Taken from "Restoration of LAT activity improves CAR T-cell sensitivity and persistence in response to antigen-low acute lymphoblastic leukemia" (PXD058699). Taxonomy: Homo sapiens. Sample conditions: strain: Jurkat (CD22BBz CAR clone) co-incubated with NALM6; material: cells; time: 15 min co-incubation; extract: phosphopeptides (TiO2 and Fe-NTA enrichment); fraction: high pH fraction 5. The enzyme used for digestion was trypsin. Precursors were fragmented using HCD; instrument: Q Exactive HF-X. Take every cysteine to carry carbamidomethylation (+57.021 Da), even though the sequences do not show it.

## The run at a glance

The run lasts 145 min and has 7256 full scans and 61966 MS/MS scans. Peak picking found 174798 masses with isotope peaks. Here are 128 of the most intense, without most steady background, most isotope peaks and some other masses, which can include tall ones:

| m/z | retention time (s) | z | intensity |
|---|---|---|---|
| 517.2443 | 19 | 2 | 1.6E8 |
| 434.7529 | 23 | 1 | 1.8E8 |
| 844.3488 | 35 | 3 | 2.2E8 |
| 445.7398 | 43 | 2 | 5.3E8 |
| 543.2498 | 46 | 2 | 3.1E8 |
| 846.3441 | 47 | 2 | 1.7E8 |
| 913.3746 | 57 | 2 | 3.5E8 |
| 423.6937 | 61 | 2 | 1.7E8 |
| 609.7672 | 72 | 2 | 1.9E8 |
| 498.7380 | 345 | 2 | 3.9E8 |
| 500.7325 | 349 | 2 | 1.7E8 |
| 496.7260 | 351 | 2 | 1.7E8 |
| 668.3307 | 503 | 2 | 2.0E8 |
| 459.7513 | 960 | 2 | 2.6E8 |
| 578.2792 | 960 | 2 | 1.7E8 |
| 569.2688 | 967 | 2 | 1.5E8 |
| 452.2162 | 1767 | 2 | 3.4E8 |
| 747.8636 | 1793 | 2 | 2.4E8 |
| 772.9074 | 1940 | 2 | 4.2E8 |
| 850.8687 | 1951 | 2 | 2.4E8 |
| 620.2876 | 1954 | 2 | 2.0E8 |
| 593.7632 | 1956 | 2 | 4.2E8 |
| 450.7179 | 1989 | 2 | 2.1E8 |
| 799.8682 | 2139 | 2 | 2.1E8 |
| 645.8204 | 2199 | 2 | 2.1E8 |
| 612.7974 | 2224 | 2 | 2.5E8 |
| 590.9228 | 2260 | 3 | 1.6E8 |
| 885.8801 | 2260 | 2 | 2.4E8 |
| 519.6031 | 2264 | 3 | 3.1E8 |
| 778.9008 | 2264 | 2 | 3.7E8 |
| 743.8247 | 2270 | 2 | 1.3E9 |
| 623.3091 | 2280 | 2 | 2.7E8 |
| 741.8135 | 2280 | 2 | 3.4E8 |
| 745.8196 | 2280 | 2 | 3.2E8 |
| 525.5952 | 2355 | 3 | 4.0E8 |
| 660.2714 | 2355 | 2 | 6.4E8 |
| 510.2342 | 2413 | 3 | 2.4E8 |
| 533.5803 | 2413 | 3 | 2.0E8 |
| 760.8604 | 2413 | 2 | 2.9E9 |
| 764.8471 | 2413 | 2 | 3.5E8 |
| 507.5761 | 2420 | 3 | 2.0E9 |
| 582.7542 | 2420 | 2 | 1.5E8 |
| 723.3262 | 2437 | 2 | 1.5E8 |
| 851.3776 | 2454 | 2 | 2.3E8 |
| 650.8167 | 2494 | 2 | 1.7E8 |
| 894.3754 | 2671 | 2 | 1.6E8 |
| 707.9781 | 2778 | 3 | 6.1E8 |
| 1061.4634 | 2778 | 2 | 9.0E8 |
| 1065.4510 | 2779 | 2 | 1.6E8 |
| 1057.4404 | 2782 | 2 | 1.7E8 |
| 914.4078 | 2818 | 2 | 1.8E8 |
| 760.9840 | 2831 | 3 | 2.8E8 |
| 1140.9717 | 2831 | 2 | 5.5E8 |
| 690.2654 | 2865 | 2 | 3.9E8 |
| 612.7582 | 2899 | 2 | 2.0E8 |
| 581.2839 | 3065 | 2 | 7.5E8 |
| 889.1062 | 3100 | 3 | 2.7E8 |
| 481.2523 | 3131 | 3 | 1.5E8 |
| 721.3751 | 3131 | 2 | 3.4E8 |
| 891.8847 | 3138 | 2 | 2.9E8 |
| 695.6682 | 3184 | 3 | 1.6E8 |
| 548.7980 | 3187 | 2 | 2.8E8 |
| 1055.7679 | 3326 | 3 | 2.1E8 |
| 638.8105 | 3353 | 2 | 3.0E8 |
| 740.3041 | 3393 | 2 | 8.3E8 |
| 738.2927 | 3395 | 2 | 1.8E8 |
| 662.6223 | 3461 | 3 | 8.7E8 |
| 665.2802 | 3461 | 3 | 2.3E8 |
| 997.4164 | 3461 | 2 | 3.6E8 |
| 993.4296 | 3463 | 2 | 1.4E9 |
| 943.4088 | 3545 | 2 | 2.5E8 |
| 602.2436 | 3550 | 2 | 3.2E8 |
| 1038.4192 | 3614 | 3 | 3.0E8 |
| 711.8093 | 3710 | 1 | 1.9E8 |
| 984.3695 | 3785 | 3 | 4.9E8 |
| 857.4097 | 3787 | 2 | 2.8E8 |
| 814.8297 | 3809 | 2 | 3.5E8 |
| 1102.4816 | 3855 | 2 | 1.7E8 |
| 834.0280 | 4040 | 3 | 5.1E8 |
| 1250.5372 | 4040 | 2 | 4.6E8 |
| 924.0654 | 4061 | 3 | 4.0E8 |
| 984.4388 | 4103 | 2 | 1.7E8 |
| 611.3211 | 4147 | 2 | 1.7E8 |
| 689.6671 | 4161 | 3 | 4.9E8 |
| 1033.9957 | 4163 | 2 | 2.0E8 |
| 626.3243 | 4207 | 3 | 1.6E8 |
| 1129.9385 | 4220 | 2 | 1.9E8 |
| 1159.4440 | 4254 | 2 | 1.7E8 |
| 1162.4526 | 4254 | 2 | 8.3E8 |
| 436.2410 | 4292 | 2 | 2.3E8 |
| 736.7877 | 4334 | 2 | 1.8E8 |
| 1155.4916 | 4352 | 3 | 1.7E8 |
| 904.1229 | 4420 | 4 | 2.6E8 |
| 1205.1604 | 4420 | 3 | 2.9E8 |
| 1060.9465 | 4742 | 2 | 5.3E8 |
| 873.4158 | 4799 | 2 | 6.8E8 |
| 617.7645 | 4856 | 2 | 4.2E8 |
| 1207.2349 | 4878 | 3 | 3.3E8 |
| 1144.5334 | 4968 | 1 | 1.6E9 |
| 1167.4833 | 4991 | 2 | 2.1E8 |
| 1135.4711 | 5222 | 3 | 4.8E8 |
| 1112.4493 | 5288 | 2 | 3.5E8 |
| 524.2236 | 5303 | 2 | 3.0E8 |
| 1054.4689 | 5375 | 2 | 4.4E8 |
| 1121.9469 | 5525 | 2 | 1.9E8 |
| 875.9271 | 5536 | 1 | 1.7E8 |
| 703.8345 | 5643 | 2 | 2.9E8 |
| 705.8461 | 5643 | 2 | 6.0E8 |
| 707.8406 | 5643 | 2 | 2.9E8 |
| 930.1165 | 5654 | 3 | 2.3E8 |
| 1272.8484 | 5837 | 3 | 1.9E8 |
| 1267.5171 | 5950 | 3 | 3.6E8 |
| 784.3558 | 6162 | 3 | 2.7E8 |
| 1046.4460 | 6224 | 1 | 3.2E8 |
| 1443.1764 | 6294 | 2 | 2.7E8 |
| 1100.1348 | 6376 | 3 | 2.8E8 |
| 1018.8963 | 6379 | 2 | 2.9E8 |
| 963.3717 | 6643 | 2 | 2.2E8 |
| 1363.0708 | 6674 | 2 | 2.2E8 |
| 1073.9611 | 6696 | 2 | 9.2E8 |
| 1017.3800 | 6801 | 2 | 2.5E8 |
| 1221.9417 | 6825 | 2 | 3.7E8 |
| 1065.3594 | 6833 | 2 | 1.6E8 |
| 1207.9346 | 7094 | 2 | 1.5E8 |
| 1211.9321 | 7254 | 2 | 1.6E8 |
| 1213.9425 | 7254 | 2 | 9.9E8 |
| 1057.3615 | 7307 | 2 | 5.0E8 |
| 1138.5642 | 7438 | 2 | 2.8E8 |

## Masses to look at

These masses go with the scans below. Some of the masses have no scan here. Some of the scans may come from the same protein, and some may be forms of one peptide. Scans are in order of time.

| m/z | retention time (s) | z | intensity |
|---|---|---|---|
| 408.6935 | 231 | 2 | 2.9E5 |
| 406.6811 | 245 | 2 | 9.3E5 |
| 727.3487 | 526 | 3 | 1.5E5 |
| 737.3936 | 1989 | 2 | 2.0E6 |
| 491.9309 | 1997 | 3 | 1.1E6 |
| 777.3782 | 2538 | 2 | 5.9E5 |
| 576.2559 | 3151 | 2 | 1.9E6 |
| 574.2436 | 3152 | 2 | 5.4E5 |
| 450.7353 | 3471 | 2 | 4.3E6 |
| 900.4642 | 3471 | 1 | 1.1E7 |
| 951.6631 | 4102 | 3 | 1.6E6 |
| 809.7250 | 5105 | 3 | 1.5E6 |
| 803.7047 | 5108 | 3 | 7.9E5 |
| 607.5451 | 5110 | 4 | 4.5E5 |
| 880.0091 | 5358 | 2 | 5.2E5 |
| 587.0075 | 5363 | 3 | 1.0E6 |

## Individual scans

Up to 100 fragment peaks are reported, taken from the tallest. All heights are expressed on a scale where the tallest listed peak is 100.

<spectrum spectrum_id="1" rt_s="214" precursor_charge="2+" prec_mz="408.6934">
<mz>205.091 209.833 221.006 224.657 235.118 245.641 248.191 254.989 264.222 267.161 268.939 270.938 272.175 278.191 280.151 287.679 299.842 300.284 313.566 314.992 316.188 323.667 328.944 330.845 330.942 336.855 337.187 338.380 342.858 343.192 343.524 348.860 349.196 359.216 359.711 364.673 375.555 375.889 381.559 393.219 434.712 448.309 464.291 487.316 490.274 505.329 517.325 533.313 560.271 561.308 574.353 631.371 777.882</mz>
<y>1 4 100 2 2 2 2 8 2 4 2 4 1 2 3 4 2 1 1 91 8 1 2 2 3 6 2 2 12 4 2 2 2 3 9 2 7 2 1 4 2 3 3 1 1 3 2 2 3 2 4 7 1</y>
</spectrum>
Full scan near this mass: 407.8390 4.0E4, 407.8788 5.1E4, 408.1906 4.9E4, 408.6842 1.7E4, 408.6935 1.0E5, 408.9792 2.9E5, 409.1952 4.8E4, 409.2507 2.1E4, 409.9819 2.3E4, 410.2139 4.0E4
Top candidate: SGS[+79.9663]GPSLK[+4.0251] - 0.45
Source protein: Leukosialin (SPN, P16150), if the peptide is right
Explained peaks:
- 224.66: y4 2+
- 264.22: y2
- 287.68: y6-H3PO4 2+
- 316.19: y7-H3PO4 2+
- 359.71: precursor-H3PO4 2+
- 448.31: y4
- 487.32: y5-H2O
- 505.33: y5
- 574.35: y6-H3PO4
- 631.37: y7-H3PO4

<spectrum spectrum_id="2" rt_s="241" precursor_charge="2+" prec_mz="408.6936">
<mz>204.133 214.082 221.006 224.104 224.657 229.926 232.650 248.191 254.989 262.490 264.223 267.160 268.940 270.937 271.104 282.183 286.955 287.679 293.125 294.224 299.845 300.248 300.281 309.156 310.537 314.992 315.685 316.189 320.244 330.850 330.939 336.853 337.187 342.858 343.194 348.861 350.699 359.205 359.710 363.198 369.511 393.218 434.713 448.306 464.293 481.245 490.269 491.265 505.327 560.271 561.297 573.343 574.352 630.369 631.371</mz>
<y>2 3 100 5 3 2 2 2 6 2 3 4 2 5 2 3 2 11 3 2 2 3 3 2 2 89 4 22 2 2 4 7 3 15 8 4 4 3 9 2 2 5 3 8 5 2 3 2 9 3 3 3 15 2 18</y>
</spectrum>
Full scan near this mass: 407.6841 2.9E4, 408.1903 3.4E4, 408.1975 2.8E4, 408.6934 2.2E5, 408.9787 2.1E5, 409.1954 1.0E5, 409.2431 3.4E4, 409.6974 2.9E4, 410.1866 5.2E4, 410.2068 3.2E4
Top candidate: SGS[+79.9663]GPSLK[+4.0251] - 0.45
Source protein: Leukosialin (SPN, P16150), if the peptide is right
Explained peaks:
- 214.08: b3-H3PO4
- 224.66: y4 2+
- 264.22: y2
- 271.10: b4-H3PO4
- 287.68: y6-H3PO4 2+
- 316.19: y7-H3PO4 2+
- 359.71: precursor-H3PO4 2+
- 448.31: y4
- 505.33: y5
- 574.35: y6-H3PO4
- 631.37: y7-H3PO4

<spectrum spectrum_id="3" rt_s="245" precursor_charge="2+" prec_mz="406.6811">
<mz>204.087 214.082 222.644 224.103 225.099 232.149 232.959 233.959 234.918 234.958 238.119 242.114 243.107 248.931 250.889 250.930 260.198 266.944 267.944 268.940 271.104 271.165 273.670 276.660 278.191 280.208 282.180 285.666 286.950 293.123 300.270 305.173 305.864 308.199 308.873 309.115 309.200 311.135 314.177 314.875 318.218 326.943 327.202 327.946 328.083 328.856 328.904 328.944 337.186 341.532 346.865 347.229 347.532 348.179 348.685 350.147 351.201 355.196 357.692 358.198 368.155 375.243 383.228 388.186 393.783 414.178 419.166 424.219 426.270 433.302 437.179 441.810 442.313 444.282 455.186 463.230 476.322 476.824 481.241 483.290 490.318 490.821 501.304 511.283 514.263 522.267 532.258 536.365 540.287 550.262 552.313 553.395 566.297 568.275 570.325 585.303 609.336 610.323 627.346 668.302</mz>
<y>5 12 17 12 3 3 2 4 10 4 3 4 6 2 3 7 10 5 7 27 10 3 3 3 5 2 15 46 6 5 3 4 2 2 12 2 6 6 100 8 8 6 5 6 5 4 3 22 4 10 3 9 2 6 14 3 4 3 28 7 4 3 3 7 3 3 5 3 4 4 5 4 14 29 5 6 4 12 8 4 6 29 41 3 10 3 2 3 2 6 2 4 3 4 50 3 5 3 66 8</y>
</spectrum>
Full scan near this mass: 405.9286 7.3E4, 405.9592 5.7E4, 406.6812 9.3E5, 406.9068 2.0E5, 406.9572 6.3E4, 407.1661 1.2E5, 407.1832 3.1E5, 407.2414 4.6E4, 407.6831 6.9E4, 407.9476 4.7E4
Top candidate: SGS[+79.9663]GPSLK - 0.99
Source protein: Leukosialin (SPN, P16150)
Explained peaks:
- 214.08: b3-H3PO4
- 222.64: y4 2+
- 224.10: internal GPS-H2O
- 242.11: internal GPS
- 260.20: y2
- 271.10: b4-H3PO4
- 285.67: y6-H3PO4 2+
- 314.18: y7-H3PO4 2+
- 347.23: y3
- 355.20: internal GPSL
- 357.69: precursor-H3PO4 2+
- 368.16: b5-H3PO4
- 426.27: y4-H2O
- 444.28: y4
- 455.19: b6-H3PO4
- 483.29: y5-H2O
- 501.30: y5
- 568.28: b7-H3PO4
- 570.33: y6-H3PO4
- 627.35: y7-H3PO4
- 668.30: y6

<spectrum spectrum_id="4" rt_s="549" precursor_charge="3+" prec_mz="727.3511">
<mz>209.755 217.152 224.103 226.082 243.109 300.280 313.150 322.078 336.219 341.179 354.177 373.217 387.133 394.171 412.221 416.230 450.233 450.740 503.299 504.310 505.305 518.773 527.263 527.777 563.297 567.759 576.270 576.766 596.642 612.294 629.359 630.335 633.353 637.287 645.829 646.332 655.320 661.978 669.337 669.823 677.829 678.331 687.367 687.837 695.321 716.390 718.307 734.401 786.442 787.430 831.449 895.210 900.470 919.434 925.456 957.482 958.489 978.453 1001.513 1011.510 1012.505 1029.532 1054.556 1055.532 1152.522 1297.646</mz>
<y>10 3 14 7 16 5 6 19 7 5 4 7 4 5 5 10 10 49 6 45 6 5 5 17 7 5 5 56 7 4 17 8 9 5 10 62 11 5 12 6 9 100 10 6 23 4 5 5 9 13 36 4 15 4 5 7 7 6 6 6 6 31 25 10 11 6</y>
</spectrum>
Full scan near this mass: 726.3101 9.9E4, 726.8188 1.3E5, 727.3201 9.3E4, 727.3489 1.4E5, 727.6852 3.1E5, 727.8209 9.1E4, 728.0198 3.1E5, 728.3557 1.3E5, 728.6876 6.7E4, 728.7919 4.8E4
Top candidate: NQK[+4.0251]PSQVNGAPGS[+79.9663]PTEPAGQK[+4.0251] - 0.90
Source protein: Myb-binding protein 1A (MYBBP1A, Q9BQG0)
Explained peaks:
- 226.08: b2-NH3
- 243.11: b2
- 313.15: internal PSQ
- 322.08: internal PGS[+79.9663]
- 336.22: y3
- 354.18: internal PAGQ
- 412.22: internal PSQV
- 416.23: y8 2+
- 450.74: b8 2+
- 504.31: y5
- 527.78: y11-H3PO4 2+
- 563.30: b11 2+
- 567.76: y11-H2O 2+
- 576.77: y11 2+
- 612.29: y12 2+
- 633.35: y6
- 687.37: b6
- 716.39: y7-H2O
- 734.40: y7
- 786.44: b7
- 831.45: y8
- 900.47: b8
- 957.48: y10-H3PO4
- 958.49: y10-H3PO4 isotope
- 1011.51: b10-NH3
- 1012.51: b10-NH3 isotope
- 1054.56: y11-H3PO4
- 1152.52: y11

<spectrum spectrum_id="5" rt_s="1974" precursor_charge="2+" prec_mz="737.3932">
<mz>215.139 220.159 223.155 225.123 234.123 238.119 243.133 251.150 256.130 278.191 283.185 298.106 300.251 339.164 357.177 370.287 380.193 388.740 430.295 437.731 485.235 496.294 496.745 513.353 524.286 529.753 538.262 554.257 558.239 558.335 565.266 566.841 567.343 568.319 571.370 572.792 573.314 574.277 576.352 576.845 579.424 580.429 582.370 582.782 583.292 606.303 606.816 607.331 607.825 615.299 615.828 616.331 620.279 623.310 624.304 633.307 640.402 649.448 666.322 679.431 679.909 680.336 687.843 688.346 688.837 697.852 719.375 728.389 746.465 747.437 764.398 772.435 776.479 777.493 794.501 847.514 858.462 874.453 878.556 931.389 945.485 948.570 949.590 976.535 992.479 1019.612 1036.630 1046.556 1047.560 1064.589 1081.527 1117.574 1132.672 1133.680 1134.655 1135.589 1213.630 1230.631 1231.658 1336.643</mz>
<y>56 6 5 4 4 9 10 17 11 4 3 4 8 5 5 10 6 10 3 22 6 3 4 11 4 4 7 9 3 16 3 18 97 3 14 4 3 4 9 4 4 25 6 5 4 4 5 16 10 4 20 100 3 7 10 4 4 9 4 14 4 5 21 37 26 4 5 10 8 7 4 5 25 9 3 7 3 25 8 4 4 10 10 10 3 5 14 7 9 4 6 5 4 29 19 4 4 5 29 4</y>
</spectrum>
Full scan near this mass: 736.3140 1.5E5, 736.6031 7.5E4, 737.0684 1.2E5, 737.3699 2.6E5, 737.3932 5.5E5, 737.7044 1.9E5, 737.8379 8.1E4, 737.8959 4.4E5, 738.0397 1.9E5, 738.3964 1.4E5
Top candidate: EIPSATQS[+79.9663]PISK[+4.0251]K[+4.0251] - 0.98
Source protein: Myb-binding protein 1A (MYBBP1A, Q9BQG0)
Explained peaks:
- 215.14: a2
- 220.16: internal SK[+4.0251]
- 225.12: b2-H2O
- 238.12: internal PSA-H2O
- 243.13: b2
- 256.13: internal PSA
- 357.18: internal PSAT
- 370.29: y3
- 430.30: internal PISK[+4.0251]
- 485.24: internal PSATQ
- 524.29: y9 2+
- 567.34: y11-H3PO4 2+
- 580.43: y5
- 607.33: y11-H2O 2+
- 607.83: y11-NH3 2+
- 616.33: y11 2+
- 649.45: y6-H3PO4
- 728.39: precursor-H2O 2+
- 747.44: y6
- 777.49: y7-H3PO4
- 858.46: y7-NH3
- 878.56: y8-H3PO4
- 949.59: y9-H3PO4
- 976.54: y8
- 1036.63: y10-H3PO4
- 1047.56: y9
- 1117.57: y10-NH3
- 1133.68: y11-H3PO4
- 1213.63: y11-H2O
- 1231.66: y11

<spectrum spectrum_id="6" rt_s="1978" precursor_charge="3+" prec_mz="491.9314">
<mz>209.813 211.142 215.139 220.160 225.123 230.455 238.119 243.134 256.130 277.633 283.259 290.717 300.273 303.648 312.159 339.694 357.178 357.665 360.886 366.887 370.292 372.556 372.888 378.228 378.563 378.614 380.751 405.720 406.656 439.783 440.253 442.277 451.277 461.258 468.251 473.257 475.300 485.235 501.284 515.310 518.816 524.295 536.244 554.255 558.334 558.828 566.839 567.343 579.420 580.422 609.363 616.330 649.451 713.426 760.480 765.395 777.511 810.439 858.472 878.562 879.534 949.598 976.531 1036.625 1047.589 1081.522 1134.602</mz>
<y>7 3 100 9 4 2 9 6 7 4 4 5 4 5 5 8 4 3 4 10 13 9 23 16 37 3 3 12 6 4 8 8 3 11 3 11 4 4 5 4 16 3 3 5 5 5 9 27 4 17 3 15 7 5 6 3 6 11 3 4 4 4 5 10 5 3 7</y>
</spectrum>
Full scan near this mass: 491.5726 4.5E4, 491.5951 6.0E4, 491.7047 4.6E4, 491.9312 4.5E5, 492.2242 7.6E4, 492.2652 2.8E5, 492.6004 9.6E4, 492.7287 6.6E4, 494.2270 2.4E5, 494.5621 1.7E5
The same neutral mass as scan 5, in a different charge state and at about the same time. Recurring here: that scan's b2, y3, y5, y8, y9 2+ and y11 2+.
Top candidate: EIPSATQS[+79.9663]PISK[+4.0251]K[+4.0251] - 0.95
Source protein: Myb-binding protein 1A (MYBBP1A, Q9BQG0)
Explained peaks:
- 215.14: a2
- 220.16: internal SK[+4.0251]
- 225.12: b2-H2O
- 238.12: internal PSA-H2O
- 243.13: b2
- 256.13: internal PSA
- 283.26: y2
- 290.72: y5 2+
- 357.18: internal PSAT
- 370.29: y3
- 439.78: y8-H3PO4 2+
- 475.30: y9-H3PO4 2+
- 485.24: internal PSATQ
- 518.82: y10-H3PO4 2+
- 524.30: y9 2+
- 567.34: y11-H3PO4 2+
- 580.42: y5
- 616.33: y11 2+
- 649.45: y6-H3PO4
- 777.51: y7-H3PO4
- 878.56: y8-H3PO4
- 949.60: y9-H3PO4
- 976.53: y8
- 1036.63: y10-H3PO4
- 1134.60: y10

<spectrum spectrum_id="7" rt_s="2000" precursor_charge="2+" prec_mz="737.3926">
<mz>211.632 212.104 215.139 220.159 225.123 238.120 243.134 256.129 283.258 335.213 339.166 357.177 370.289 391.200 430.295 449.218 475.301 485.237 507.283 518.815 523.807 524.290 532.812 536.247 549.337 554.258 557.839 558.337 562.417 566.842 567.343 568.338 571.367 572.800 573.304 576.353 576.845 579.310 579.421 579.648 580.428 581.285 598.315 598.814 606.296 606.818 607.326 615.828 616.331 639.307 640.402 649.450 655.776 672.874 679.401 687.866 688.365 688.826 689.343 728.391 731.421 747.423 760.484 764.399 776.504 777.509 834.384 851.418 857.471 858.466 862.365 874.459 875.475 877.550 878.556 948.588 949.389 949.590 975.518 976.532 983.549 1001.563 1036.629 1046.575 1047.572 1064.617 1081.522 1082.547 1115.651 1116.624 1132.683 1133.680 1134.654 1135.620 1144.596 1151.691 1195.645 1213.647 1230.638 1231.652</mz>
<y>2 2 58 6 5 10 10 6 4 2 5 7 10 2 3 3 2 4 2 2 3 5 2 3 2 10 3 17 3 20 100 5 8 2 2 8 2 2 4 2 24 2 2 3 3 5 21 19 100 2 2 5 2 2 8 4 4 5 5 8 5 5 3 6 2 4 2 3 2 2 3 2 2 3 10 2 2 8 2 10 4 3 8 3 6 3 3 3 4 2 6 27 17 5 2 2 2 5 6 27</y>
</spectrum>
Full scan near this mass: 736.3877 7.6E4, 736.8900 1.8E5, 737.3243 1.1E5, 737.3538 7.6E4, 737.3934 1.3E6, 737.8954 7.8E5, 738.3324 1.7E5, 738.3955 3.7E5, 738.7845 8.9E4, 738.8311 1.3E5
The same precursor as scan 5 and at about the same time. Recurring here: that scan's y3, y5, y6, y8, y9, y9 2+, y11 and y11 2+.
Top candidate: EIPSATQS[+79.9663]PISK[+4.0251]K[+4.0251] - 0.99
Source protein: Myb-binding protein 1A (MYBBP1A, Q9BQG0)
Explained peaks:
- 215.14: a2
- 220.16: internal SK[+4.0251]
- 225.12: b2-H2O
- 238.12: internal PSA-H2O
- 243.13: b2
- 256.13: internal PSA
- 283.26: y2
- 357.18: internal PSAT
- 370.29: y3
- 430.30: internal PISK[+4.0251]
- 475.30: y9-H3PO4 2+
- 485.24: internal PSATQ
- 518.82: y10-H3PO4 2+
- 524.29: y9 2+
- 562.42: y5-H2O
- 567.34: y11-H3PO4 2+
- 580.43: y5
- 607.33: y11-H2O 2+
- 616.33: y11 2+
- 649.45: y6-H3PO4
- 672.87: y12 2+
- 728.39: precursor-H2O 2+
- 747.42: y6
- 777.51: y7-H3PO4
- 857.47: y7-H2O
- 858.47: y7-NH3
- 875.48: y7
- 878.56: y8-H3PO4
- 949.59: y9-H3PO4
- 976.53: y8
- 1036.63: y10-H3PO4
- 1047.57: y9
- 1133.68: y11-H3PO4
- 1213.65: y11-H2O
- 1231.65: y11

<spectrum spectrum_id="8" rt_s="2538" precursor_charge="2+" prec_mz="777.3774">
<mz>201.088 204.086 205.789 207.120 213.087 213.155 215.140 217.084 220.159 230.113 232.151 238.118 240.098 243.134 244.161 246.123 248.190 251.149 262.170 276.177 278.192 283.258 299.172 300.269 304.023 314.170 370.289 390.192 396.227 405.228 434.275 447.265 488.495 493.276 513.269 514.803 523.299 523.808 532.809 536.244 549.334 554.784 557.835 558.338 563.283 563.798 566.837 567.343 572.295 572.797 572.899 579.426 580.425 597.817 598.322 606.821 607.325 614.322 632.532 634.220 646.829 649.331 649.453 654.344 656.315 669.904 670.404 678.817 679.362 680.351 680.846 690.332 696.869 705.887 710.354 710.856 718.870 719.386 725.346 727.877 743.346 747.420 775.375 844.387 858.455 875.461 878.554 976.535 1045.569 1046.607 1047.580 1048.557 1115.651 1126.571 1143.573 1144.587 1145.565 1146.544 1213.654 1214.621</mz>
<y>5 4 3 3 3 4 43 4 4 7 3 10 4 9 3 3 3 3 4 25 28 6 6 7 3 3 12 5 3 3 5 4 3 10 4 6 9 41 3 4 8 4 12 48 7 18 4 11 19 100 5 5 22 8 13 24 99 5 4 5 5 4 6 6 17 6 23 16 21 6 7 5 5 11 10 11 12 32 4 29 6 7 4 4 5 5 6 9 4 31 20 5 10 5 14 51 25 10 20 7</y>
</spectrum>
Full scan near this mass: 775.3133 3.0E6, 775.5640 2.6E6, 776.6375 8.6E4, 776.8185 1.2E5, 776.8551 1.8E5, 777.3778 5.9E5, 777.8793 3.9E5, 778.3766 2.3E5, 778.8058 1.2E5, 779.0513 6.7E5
Compared with scan 6, the neutral mass is about 79.97 Da heavier. Recurring here: scan 6's b2, y2, y3, y5 and y8. Shifted by that mass, divided by the ion's charge: that scan's y11 2+ to 656.32.
Top candidate: EIPS[+79.9663]ATQS[+79.9663]PISK[+4.0251]K[+4.0251] - 0.99
Source protein: Myb-binding protein 1A (MYBBP1A, Q9BQG0)
Explained peaks:
- 215.14: a2
- 243.13: b2
- 283.26: y2
- 370.29: y3
- 580.43: y5
- 607.33: y11-H3PO4 2+
- 649.45: y6-H3PO4
- 656.32: y11 2+
- 747.42: y6
- 858.46: y7-NH3
- 878.55: y8-H3PO4
- 976.54: y8
- 1047.58: y9
- 1213.65: y11-H3PO4

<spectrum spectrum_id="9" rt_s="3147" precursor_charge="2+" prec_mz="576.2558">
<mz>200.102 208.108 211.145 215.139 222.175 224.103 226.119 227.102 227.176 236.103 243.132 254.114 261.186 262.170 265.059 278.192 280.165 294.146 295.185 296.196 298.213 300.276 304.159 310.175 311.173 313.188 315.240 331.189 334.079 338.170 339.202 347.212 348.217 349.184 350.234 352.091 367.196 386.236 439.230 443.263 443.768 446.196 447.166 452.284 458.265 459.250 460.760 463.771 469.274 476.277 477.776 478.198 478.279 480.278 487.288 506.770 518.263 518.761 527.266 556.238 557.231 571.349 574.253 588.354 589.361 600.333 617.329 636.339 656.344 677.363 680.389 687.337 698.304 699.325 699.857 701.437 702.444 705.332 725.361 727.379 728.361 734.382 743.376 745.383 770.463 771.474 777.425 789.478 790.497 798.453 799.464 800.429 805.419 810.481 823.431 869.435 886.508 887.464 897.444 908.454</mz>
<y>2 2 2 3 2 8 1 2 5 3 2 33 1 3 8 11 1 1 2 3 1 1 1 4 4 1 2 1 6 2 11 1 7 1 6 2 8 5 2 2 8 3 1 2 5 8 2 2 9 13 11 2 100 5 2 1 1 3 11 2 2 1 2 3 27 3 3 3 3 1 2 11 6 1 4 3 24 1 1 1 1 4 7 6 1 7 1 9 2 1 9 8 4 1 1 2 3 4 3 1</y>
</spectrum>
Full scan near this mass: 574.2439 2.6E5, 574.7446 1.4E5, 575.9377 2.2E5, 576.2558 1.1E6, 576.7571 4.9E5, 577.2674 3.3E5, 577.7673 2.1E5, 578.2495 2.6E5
Top candidate: S[+79.9663]PSLLQS[+79.9663]GAK[+4.0251] - 0.99
Source protein: Myb-binding protein 1A (MYBBP1A, Q9BQG0)
Explained peaks:
- 222.18: y2
- 254.11: b3-H3PO4
- 261.19: y3-H2O
- 262.17: y3-NH3
- 265.06: b2
- 295.19: y6-H3PO4 2+
- 334.08: b3-H2O
- 348.22: y4-H3PO4
- 352.09: b3
- 367.20: b4-H3PO4
- 443.77: y9-H3PO4 2+
- 446.20: y4
- 447.17: b4-H2O
- 476.28: y5-H3PO4
- 480.28: b5-H3PO4
- 527.27: precursor-H3PO4 2+
- 556.24: y5-H2O
- 557.23: y5-NH3
- 574.25: y5
- 589.36: y6-H3PO4
- 687.34: y6
- 702.44: y7-H3PO4
- 789.48: y8-H3PO4
- 800.43: y7
- 869.44: y8-H2O
- 887.46: y8

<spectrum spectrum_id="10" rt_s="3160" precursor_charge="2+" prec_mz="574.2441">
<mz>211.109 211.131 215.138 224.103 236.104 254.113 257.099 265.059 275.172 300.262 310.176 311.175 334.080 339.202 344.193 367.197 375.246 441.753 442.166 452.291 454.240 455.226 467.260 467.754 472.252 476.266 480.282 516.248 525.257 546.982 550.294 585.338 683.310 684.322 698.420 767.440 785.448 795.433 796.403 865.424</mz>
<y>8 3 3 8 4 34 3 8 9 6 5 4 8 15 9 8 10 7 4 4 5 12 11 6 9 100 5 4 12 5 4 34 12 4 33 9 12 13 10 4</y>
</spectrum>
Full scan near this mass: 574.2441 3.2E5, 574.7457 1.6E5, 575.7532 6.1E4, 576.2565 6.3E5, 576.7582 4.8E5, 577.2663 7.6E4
Against scan 9, this peptide measures about 4.02 Da lighter. The peaks in common include scan 9's b2. Moved by the same mass: that scan's y4 to 442.17, y6 to 683.31, y7 to 796.40.
Top candidate: S[+79.9663]PSLLQS[+79.9663]GAK - 0.99
Source protein: Myb-binding protein 1A (MYBBP1A, Q9BQG0)
Explained peaks:
- 254.11: b3-H3PO4
- 265.06: b2
- 275.17: y3
- 334.08: b3-H2O
- 344.19: y4-H3PO4
- 367.20: b4-H3PO4
- 441.75: y9-H3PO4 2+
- 442.17: y4
- 472.25: y5-H3PO4
- 480.28: b5-H3PO4
- 525.26: precursor-H3PO4 2+
- 585.34: y6-H3PO4
- 683.31: y6
- 698.42: y7-H3PO4
- 785.45: y8-H3PO4
- 796.40: y7
- 865.42: y8-H2O

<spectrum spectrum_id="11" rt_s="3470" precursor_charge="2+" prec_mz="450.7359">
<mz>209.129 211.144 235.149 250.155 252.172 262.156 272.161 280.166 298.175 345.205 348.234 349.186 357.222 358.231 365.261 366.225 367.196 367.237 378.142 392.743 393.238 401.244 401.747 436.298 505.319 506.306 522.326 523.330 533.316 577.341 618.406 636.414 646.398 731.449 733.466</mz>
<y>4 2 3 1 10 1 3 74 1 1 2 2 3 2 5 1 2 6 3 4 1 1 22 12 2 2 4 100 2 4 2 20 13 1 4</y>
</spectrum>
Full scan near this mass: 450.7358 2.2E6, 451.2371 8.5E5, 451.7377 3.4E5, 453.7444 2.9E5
Top candidate: S[+79.9663]PLSALAR[+6.0201] - 0.99
Source protein: Myb-binding protein 1A (MYBBP1A, Q9BQG0)
Explained peaks:
- 211.14: internal PL
- 235.15: y2-NH3
- 272.16: internal LSA
- 280.17: b3-H3PO4
- 298.18: internal PLS
- 348.23: y3-NH3
- 358.23: y7-H2O 2+
- 365.26: y3
- 367.20: b4-H3PO4
- 367.24: y7 2+
- 378.14: b3
- 401.75: precursor-H3PO4 2+
- 436.30: y4
- 505.32: y5-H2O
- 506.31: y5-NH3
- 523.33: y5
- 618.41: y6-H2O
- 636.41: y6
- 733.47: y7

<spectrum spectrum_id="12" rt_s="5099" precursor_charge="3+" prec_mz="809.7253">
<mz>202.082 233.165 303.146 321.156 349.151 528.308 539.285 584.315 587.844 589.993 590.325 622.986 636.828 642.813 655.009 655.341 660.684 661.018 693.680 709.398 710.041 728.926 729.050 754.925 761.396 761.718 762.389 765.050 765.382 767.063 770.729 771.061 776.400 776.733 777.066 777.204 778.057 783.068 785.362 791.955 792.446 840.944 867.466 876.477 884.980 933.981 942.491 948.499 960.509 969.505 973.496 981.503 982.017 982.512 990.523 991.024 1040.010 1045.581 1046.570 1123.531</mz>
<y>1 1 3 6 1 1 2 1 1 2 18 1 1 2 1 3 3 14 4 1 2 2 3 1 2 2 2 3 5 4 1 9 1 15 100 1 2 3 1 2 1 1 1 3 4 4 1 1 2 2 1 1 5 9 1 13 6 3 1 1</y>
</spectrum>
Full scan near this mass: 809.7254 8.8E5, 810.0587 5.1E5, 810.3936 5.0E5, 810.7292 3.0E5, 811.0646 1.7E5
Top candidate: GSGFPDGEGS[+79.9663]SR[+6.0201]R[+6.0201]PTLTTFFGR[+6.0201] - 0.75 / GSGFPDGEGSS[+79.9663]R[+6.0201]R[+6.0201]PTLTTFFGR[+6.0201] - 0.15
Source protein: Leukosialin (SPN, P16150)
Explained peaks (best match):
- 202.08: b3
- 321.16: a4
- 349.15: b4
- 642.81: b13-H3PO4 2+
- 728.93: y12 2+
- 777.07: precursor-H3PO4 3+
- 791.96: y14-H3PO4 2+
- 840.94: y14 2+
- 884.98: y16-H3PO4 2+
- 933.98: y16 2+
- 942.49: y17-H3PO4 2+
- 991.02: y18-H3PO4 2+
- 1040.01: y18 2+
- 1045.58: y9

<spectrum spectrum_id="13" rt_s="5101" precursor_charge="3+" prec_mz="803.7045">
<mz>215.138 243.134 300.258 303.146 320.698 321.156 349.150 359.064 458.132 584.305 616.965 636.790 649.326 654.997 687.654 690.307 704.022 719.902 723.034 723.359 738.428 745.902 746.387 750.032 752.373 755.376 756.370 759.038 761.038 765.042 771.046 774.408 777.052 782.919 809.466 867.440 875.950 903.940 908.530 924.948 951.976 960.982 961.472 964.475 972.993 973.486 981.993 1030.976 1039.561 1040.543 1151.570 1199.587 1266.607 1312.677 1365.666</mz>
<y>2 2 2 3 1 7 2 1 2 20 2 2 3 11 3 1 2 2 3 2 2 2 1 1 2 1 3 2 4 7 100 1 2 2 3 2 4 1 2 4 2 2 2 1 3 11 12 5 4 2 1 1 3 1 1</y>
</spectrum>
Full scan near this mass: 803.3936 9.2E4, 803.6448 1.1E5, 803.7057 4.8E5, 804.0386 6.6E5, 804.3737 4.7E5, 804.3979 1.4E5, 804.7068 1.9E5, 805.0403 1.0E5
Top candidate: GSGFPDGEGS[+79.9663]SRRPTLTTFFGR - 0.55
Source protein: Leukosialin (SPN, P16150), if the peptide is right
Explained peaks:
- 215.14: internal TL
- 321.16: a4
- 349.15: b4
- 636.79: b13-H3PO4 2+
- 719.90: y12 2+
- 771.05: precursor-H3PO4 3+
- 782.92: y14-H3PO4 2+
- 875.95: y16-H3PO4 2+
- 924.95: y16 2+
- 981.99: y18-H3PO4 2+
- 1030.98: y18 2+
- 1039.56: y9

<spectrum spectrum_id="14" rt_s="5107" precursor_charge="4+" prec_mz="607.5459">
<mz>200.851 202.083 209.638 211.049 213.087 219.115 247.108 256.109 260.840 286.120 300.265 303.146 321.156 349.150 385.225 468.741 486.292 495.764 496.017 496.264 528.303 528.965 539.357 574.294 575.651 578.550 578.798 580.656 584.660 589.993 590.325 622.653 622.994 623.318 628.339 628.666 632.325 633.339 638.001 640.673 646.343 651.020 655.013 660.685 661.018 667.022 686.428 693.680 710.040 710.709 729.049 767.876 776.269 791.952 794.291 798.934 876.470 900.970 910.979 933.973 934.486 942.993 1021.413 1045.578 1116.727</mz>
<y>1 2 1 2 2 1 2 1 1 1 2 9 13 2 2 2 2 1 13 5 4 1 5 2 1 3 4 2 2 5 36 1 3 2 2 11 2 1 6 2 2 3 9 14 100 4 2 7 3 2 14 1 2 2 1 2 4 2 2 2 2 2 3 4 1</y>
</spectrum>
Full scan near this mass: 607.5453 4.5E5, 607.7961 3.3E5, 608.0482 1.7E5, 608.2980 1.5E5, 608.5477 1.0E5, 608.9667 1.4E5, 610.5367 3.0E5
Top candidate: GSGFPDGEGS[+79.9663]SR[+6.0201]R[+6.0201]PTLTTFFGR[+6.0201] - 0.15 / GSGFPDGEGSS[+79.9663]R[+6.0201]R[+6.0201]PTLTTFFGR[+6.0201] - 0.15
Source protein: Leukosialin (SPN, P16150), if the peptide is right
Explained peaks (best match):
- 202.08: b3
- 321.16: a4
- 349.15: b4
- 385.23: y3
- 486.29: y12 3+
- 622.99: y16 3+
- 633.34: y5
- 693.68: y18 3+
- 791.95: y14-H3PO4 2+
- 933.97: y16 2+
- 1045.58: y9

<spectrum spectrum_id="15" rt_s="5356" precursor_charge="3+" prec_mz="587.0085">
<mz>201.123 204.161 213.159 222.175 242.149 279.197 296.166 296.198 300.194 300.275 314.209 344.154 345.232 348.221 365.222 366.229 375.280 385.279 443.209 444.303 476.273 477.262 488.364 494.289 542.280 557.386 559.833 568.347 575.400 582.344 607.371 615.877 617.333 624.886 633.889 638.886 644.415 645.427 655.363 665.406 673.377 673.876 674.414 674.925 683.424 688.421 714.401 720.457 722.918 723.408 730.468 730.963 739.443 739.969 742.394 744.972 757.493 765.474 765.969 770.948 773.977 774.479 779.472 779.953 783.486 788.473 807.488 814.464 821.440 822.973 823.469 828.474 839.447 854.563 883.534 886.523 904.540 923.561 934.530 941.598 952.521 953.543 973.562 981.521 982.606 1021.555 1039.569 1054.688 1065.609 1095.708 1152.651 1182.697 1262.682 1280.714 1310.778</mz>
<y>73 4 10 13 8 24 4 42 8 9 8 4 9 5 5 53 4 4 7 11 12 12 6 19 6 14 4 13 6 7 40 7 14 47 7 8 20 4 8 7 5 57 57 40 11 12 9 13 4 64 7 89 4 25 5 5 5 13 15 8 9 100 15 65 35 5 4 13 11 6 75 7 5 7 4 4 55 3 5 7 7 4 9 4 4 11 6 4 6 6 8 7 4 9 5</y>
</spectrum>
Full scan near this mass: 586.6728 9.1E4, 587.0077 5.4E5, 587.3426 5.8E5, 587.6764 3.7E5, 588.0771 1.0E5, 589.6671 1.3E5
Top candidate: LSLVIR[+6.0201]S[+79.9663]PSLLQSGAK[+4.0251] - 0.99
Source protein: Myb-binding protein 1A (MYBBP1A, Q9BQG0)
Explained peaks:
- 201.12: b2
- 213.16: internal LV
- 222.18: y2
- 242.15: internal LQ
- 279.20: y3
- 296.20: b3-H2O
- 300.19: internal SLV
- 314.21: b3
- 344.15: internal QSGA
- 348.22: y4-H2O
- 366.23: y4
- 375.28: internal VIR[+6.0201]
- 443.21: internal IR[+6.0201]S[+79.9663]
- 476.27: y5-H2O
- 477.26: y5-NH3
- 488.36: internal LVIR[+6.0201]
- 494.29: y5
- 542.28: internal VIR[+6.0201]S[+79.9663]
- 568.35: y11-H3PO4 2+
- 607.37: y6
- 617.33: y11 2+
- 624.89: y12-H3PO4 2+
- 673.88: y12 2+
- 714.40: y13-H2O 2+
- 720.46: y7
- 723.41: y13 2+
- 730.96: y14-H3PO4 2+
- 770.95: y14-H2O 2+
- 774.48: y15-H3PO4 2+
- 779.95: y14 2+
- 807.49: y8
- 814.46: y15-H2O 2+
- 823.47: y15 2+
- 854.56: b8-H3PO4
- 886.52: y9-H2O
- 904.54: y9
- 934.53: b8-H2O
- 973.56: y10-H3PO4
- 1021.56: b9-H2O
- 1039.57: b9
- 1152.65: b10

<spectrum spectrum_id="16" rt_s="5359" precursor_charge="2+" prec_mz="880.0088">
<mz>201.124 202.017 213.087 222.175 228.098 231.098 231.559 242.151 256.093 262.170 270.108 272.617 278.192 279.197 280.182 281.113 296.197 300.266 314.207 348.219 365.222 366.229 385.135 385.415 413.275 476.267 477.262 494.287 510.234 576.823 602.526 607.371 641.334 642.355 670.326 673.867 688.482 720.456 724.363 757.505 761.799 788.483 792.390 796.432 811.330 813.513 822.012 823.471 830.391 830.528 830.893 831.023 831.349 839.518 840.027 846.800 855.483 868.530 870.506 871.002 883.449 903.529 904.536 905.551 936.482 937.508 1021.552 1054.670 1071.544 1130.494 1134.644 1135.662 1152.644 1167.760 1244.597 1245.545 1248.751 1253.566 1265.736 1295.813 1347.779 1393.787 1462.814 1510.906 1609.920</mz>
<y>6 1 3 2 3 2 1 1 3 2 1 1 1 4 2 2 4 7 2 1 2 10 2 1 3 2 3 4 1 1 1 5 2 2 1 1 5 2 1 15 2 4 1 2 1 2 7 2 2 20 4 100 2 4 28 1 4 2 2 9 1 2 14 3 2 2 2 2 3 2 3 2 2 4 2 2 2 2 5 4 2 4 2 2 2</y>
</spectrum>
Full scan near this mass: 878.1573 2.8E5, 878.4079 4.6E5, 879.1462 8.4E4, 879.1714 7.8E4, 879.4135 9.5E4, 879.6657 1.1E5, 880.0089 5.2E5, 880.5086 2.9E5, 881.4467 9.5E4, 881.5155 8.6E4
Same neutral mass as scan 15, in a different charge state and at about the same time. Shared peaks include that scan's y3, y4, y5, y6, y7, y9, y12 2+ and y15 2+.
Top candidate: LSLVIR[+6.0201]S[+79.9663]PSLLQSGAK[+4.0251] - 0.99
Source protein: Myb-binding protein 1A (MYBBP1A, Q9BQG0)
Explained peaks:
- 201.12: b2
- 222.18: y2
- 242.15: internal LQ
- 262.17: y3-NH3
- 279.20: y3
- 296.20: b3-H2O
- 314.21: b3
- 348.22: y4-H2O
- 366.23: y4
- 413.28: b4
- 477.26: y5-NH3
- 494.29: y5
- 576.82: b10 2+
- 607.37: y6
- 673.87: y12 2+
- 688.48: b6
- 720.46: y7
- 757.51: b7-H3PO4
- 796.43: b15-NH3 2+
- 823.47: y15 2+
- 831.02: precursor-H3PO4 2+
- 855.48: b7
- 871.00: precursor-H2O 2+
- 904.54: y9
- 1021.55: b9-H2O
- 1054.67: b10-H3PO4
- 1071.54: y10
- 1134.64: b10-H2O
- 1152.64: b10
- 1167.76: b11-H3PO4
- 1248.75: y12-H3PO4
- 1265.74: b11
- 1295.81: b12-H3PO4
- 1393.79: b12
- 1462.81: b13-H2O
- 1510.91: b15-H3PO4

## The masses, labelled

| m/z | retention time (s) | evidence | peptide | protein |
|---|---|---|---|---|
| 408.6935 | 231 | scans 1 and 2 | SGS[+79.9663]GPSLK[+4.0251] (only a guess) | SPN, if the peptide is right |
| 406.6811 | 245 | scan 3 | SGS[+79.9663]GPSLK | SPN |
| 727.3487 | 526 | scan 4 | NQK[+4.0251]PSQVNGAPGS[+79.9663]PTEPAGQK[+4.0251] | MYBBP1A |
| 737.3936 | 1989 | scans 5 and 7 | EIPSATQS[+79.9663]PISK[+4.0251]K[+4.0251] | MYBBP1A |
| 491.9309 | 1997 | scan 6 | EIPSATQS[+79.9663]PISK[+4.0251]K[+4.0251] | MYBBP1A |
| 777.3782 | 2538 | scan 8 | EIPS[+79.9663]ATQS[+79.9663]PISK[+4.0251]K[+4.0251] | MYBBP1A |
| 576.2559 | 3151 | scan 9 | S[+79.9663]PSLLQS[+79.9663]GAK[+4.0251] | MYBBP1A |
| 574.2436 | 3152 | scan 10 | S[+79.9663]PSLLQS[+79.9663]GAK | MYBBP1A |
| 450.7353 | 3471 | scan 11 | S[+79.9663]PLSALAR[+6.0201] | MYBBP1A |
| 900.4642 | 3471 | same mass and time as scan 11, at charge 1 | S[+79.9663]PLSALAR[+6.0201] | MYBBP1A |
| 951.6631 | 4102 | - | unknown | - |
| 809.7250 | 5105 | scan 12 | GSGFPDGEGS[+79.9663]SR[+6.0201]R[+6.0201]PTLTTFFGR[+6.0201] (site uncertain) | SPN |
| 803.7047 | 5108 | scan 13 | GSGFPDGEGS[+79.9663]SRRPTLTTFFGR (uncertain) | SPN, if the peptide is right |
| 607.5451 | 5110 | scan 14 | GSGFPDGEGS[+79.9663]SR[+6.0201]R[+6.0201]PTLTTFFGR[+6.0201] (only a guess) | SPN, if the peptide is right |
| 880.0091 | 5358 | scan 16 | LSLVIR[+6.0201]S[+79.9663]PSLLQSGAK[+4.0251] | MYBBP1A |
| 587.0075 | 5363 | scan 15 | LSLVIR[+6.0201]S[+79.9663]PSLLQSGAK[+4.0251] | MYBBP1A |

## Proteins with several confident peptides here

- Scans 3 and 12: 2 peptides of Leukosialin (SPN, P16150). These scans cover residues 327-348 and 363-370 of its 400 residues. Scans 1, 2, 13 and 14 may belong here too.
- Scans 4, 5, 6, 7, 8, 9, 10, 11, 15 and 16: 5 peptides of Myb-binding protein 1A (MYBBP1A, Q9BQG0). These scans cover residues 1156-1168, 1255-1275, 1290-1297 and 1302-1317 of its 1328 residues.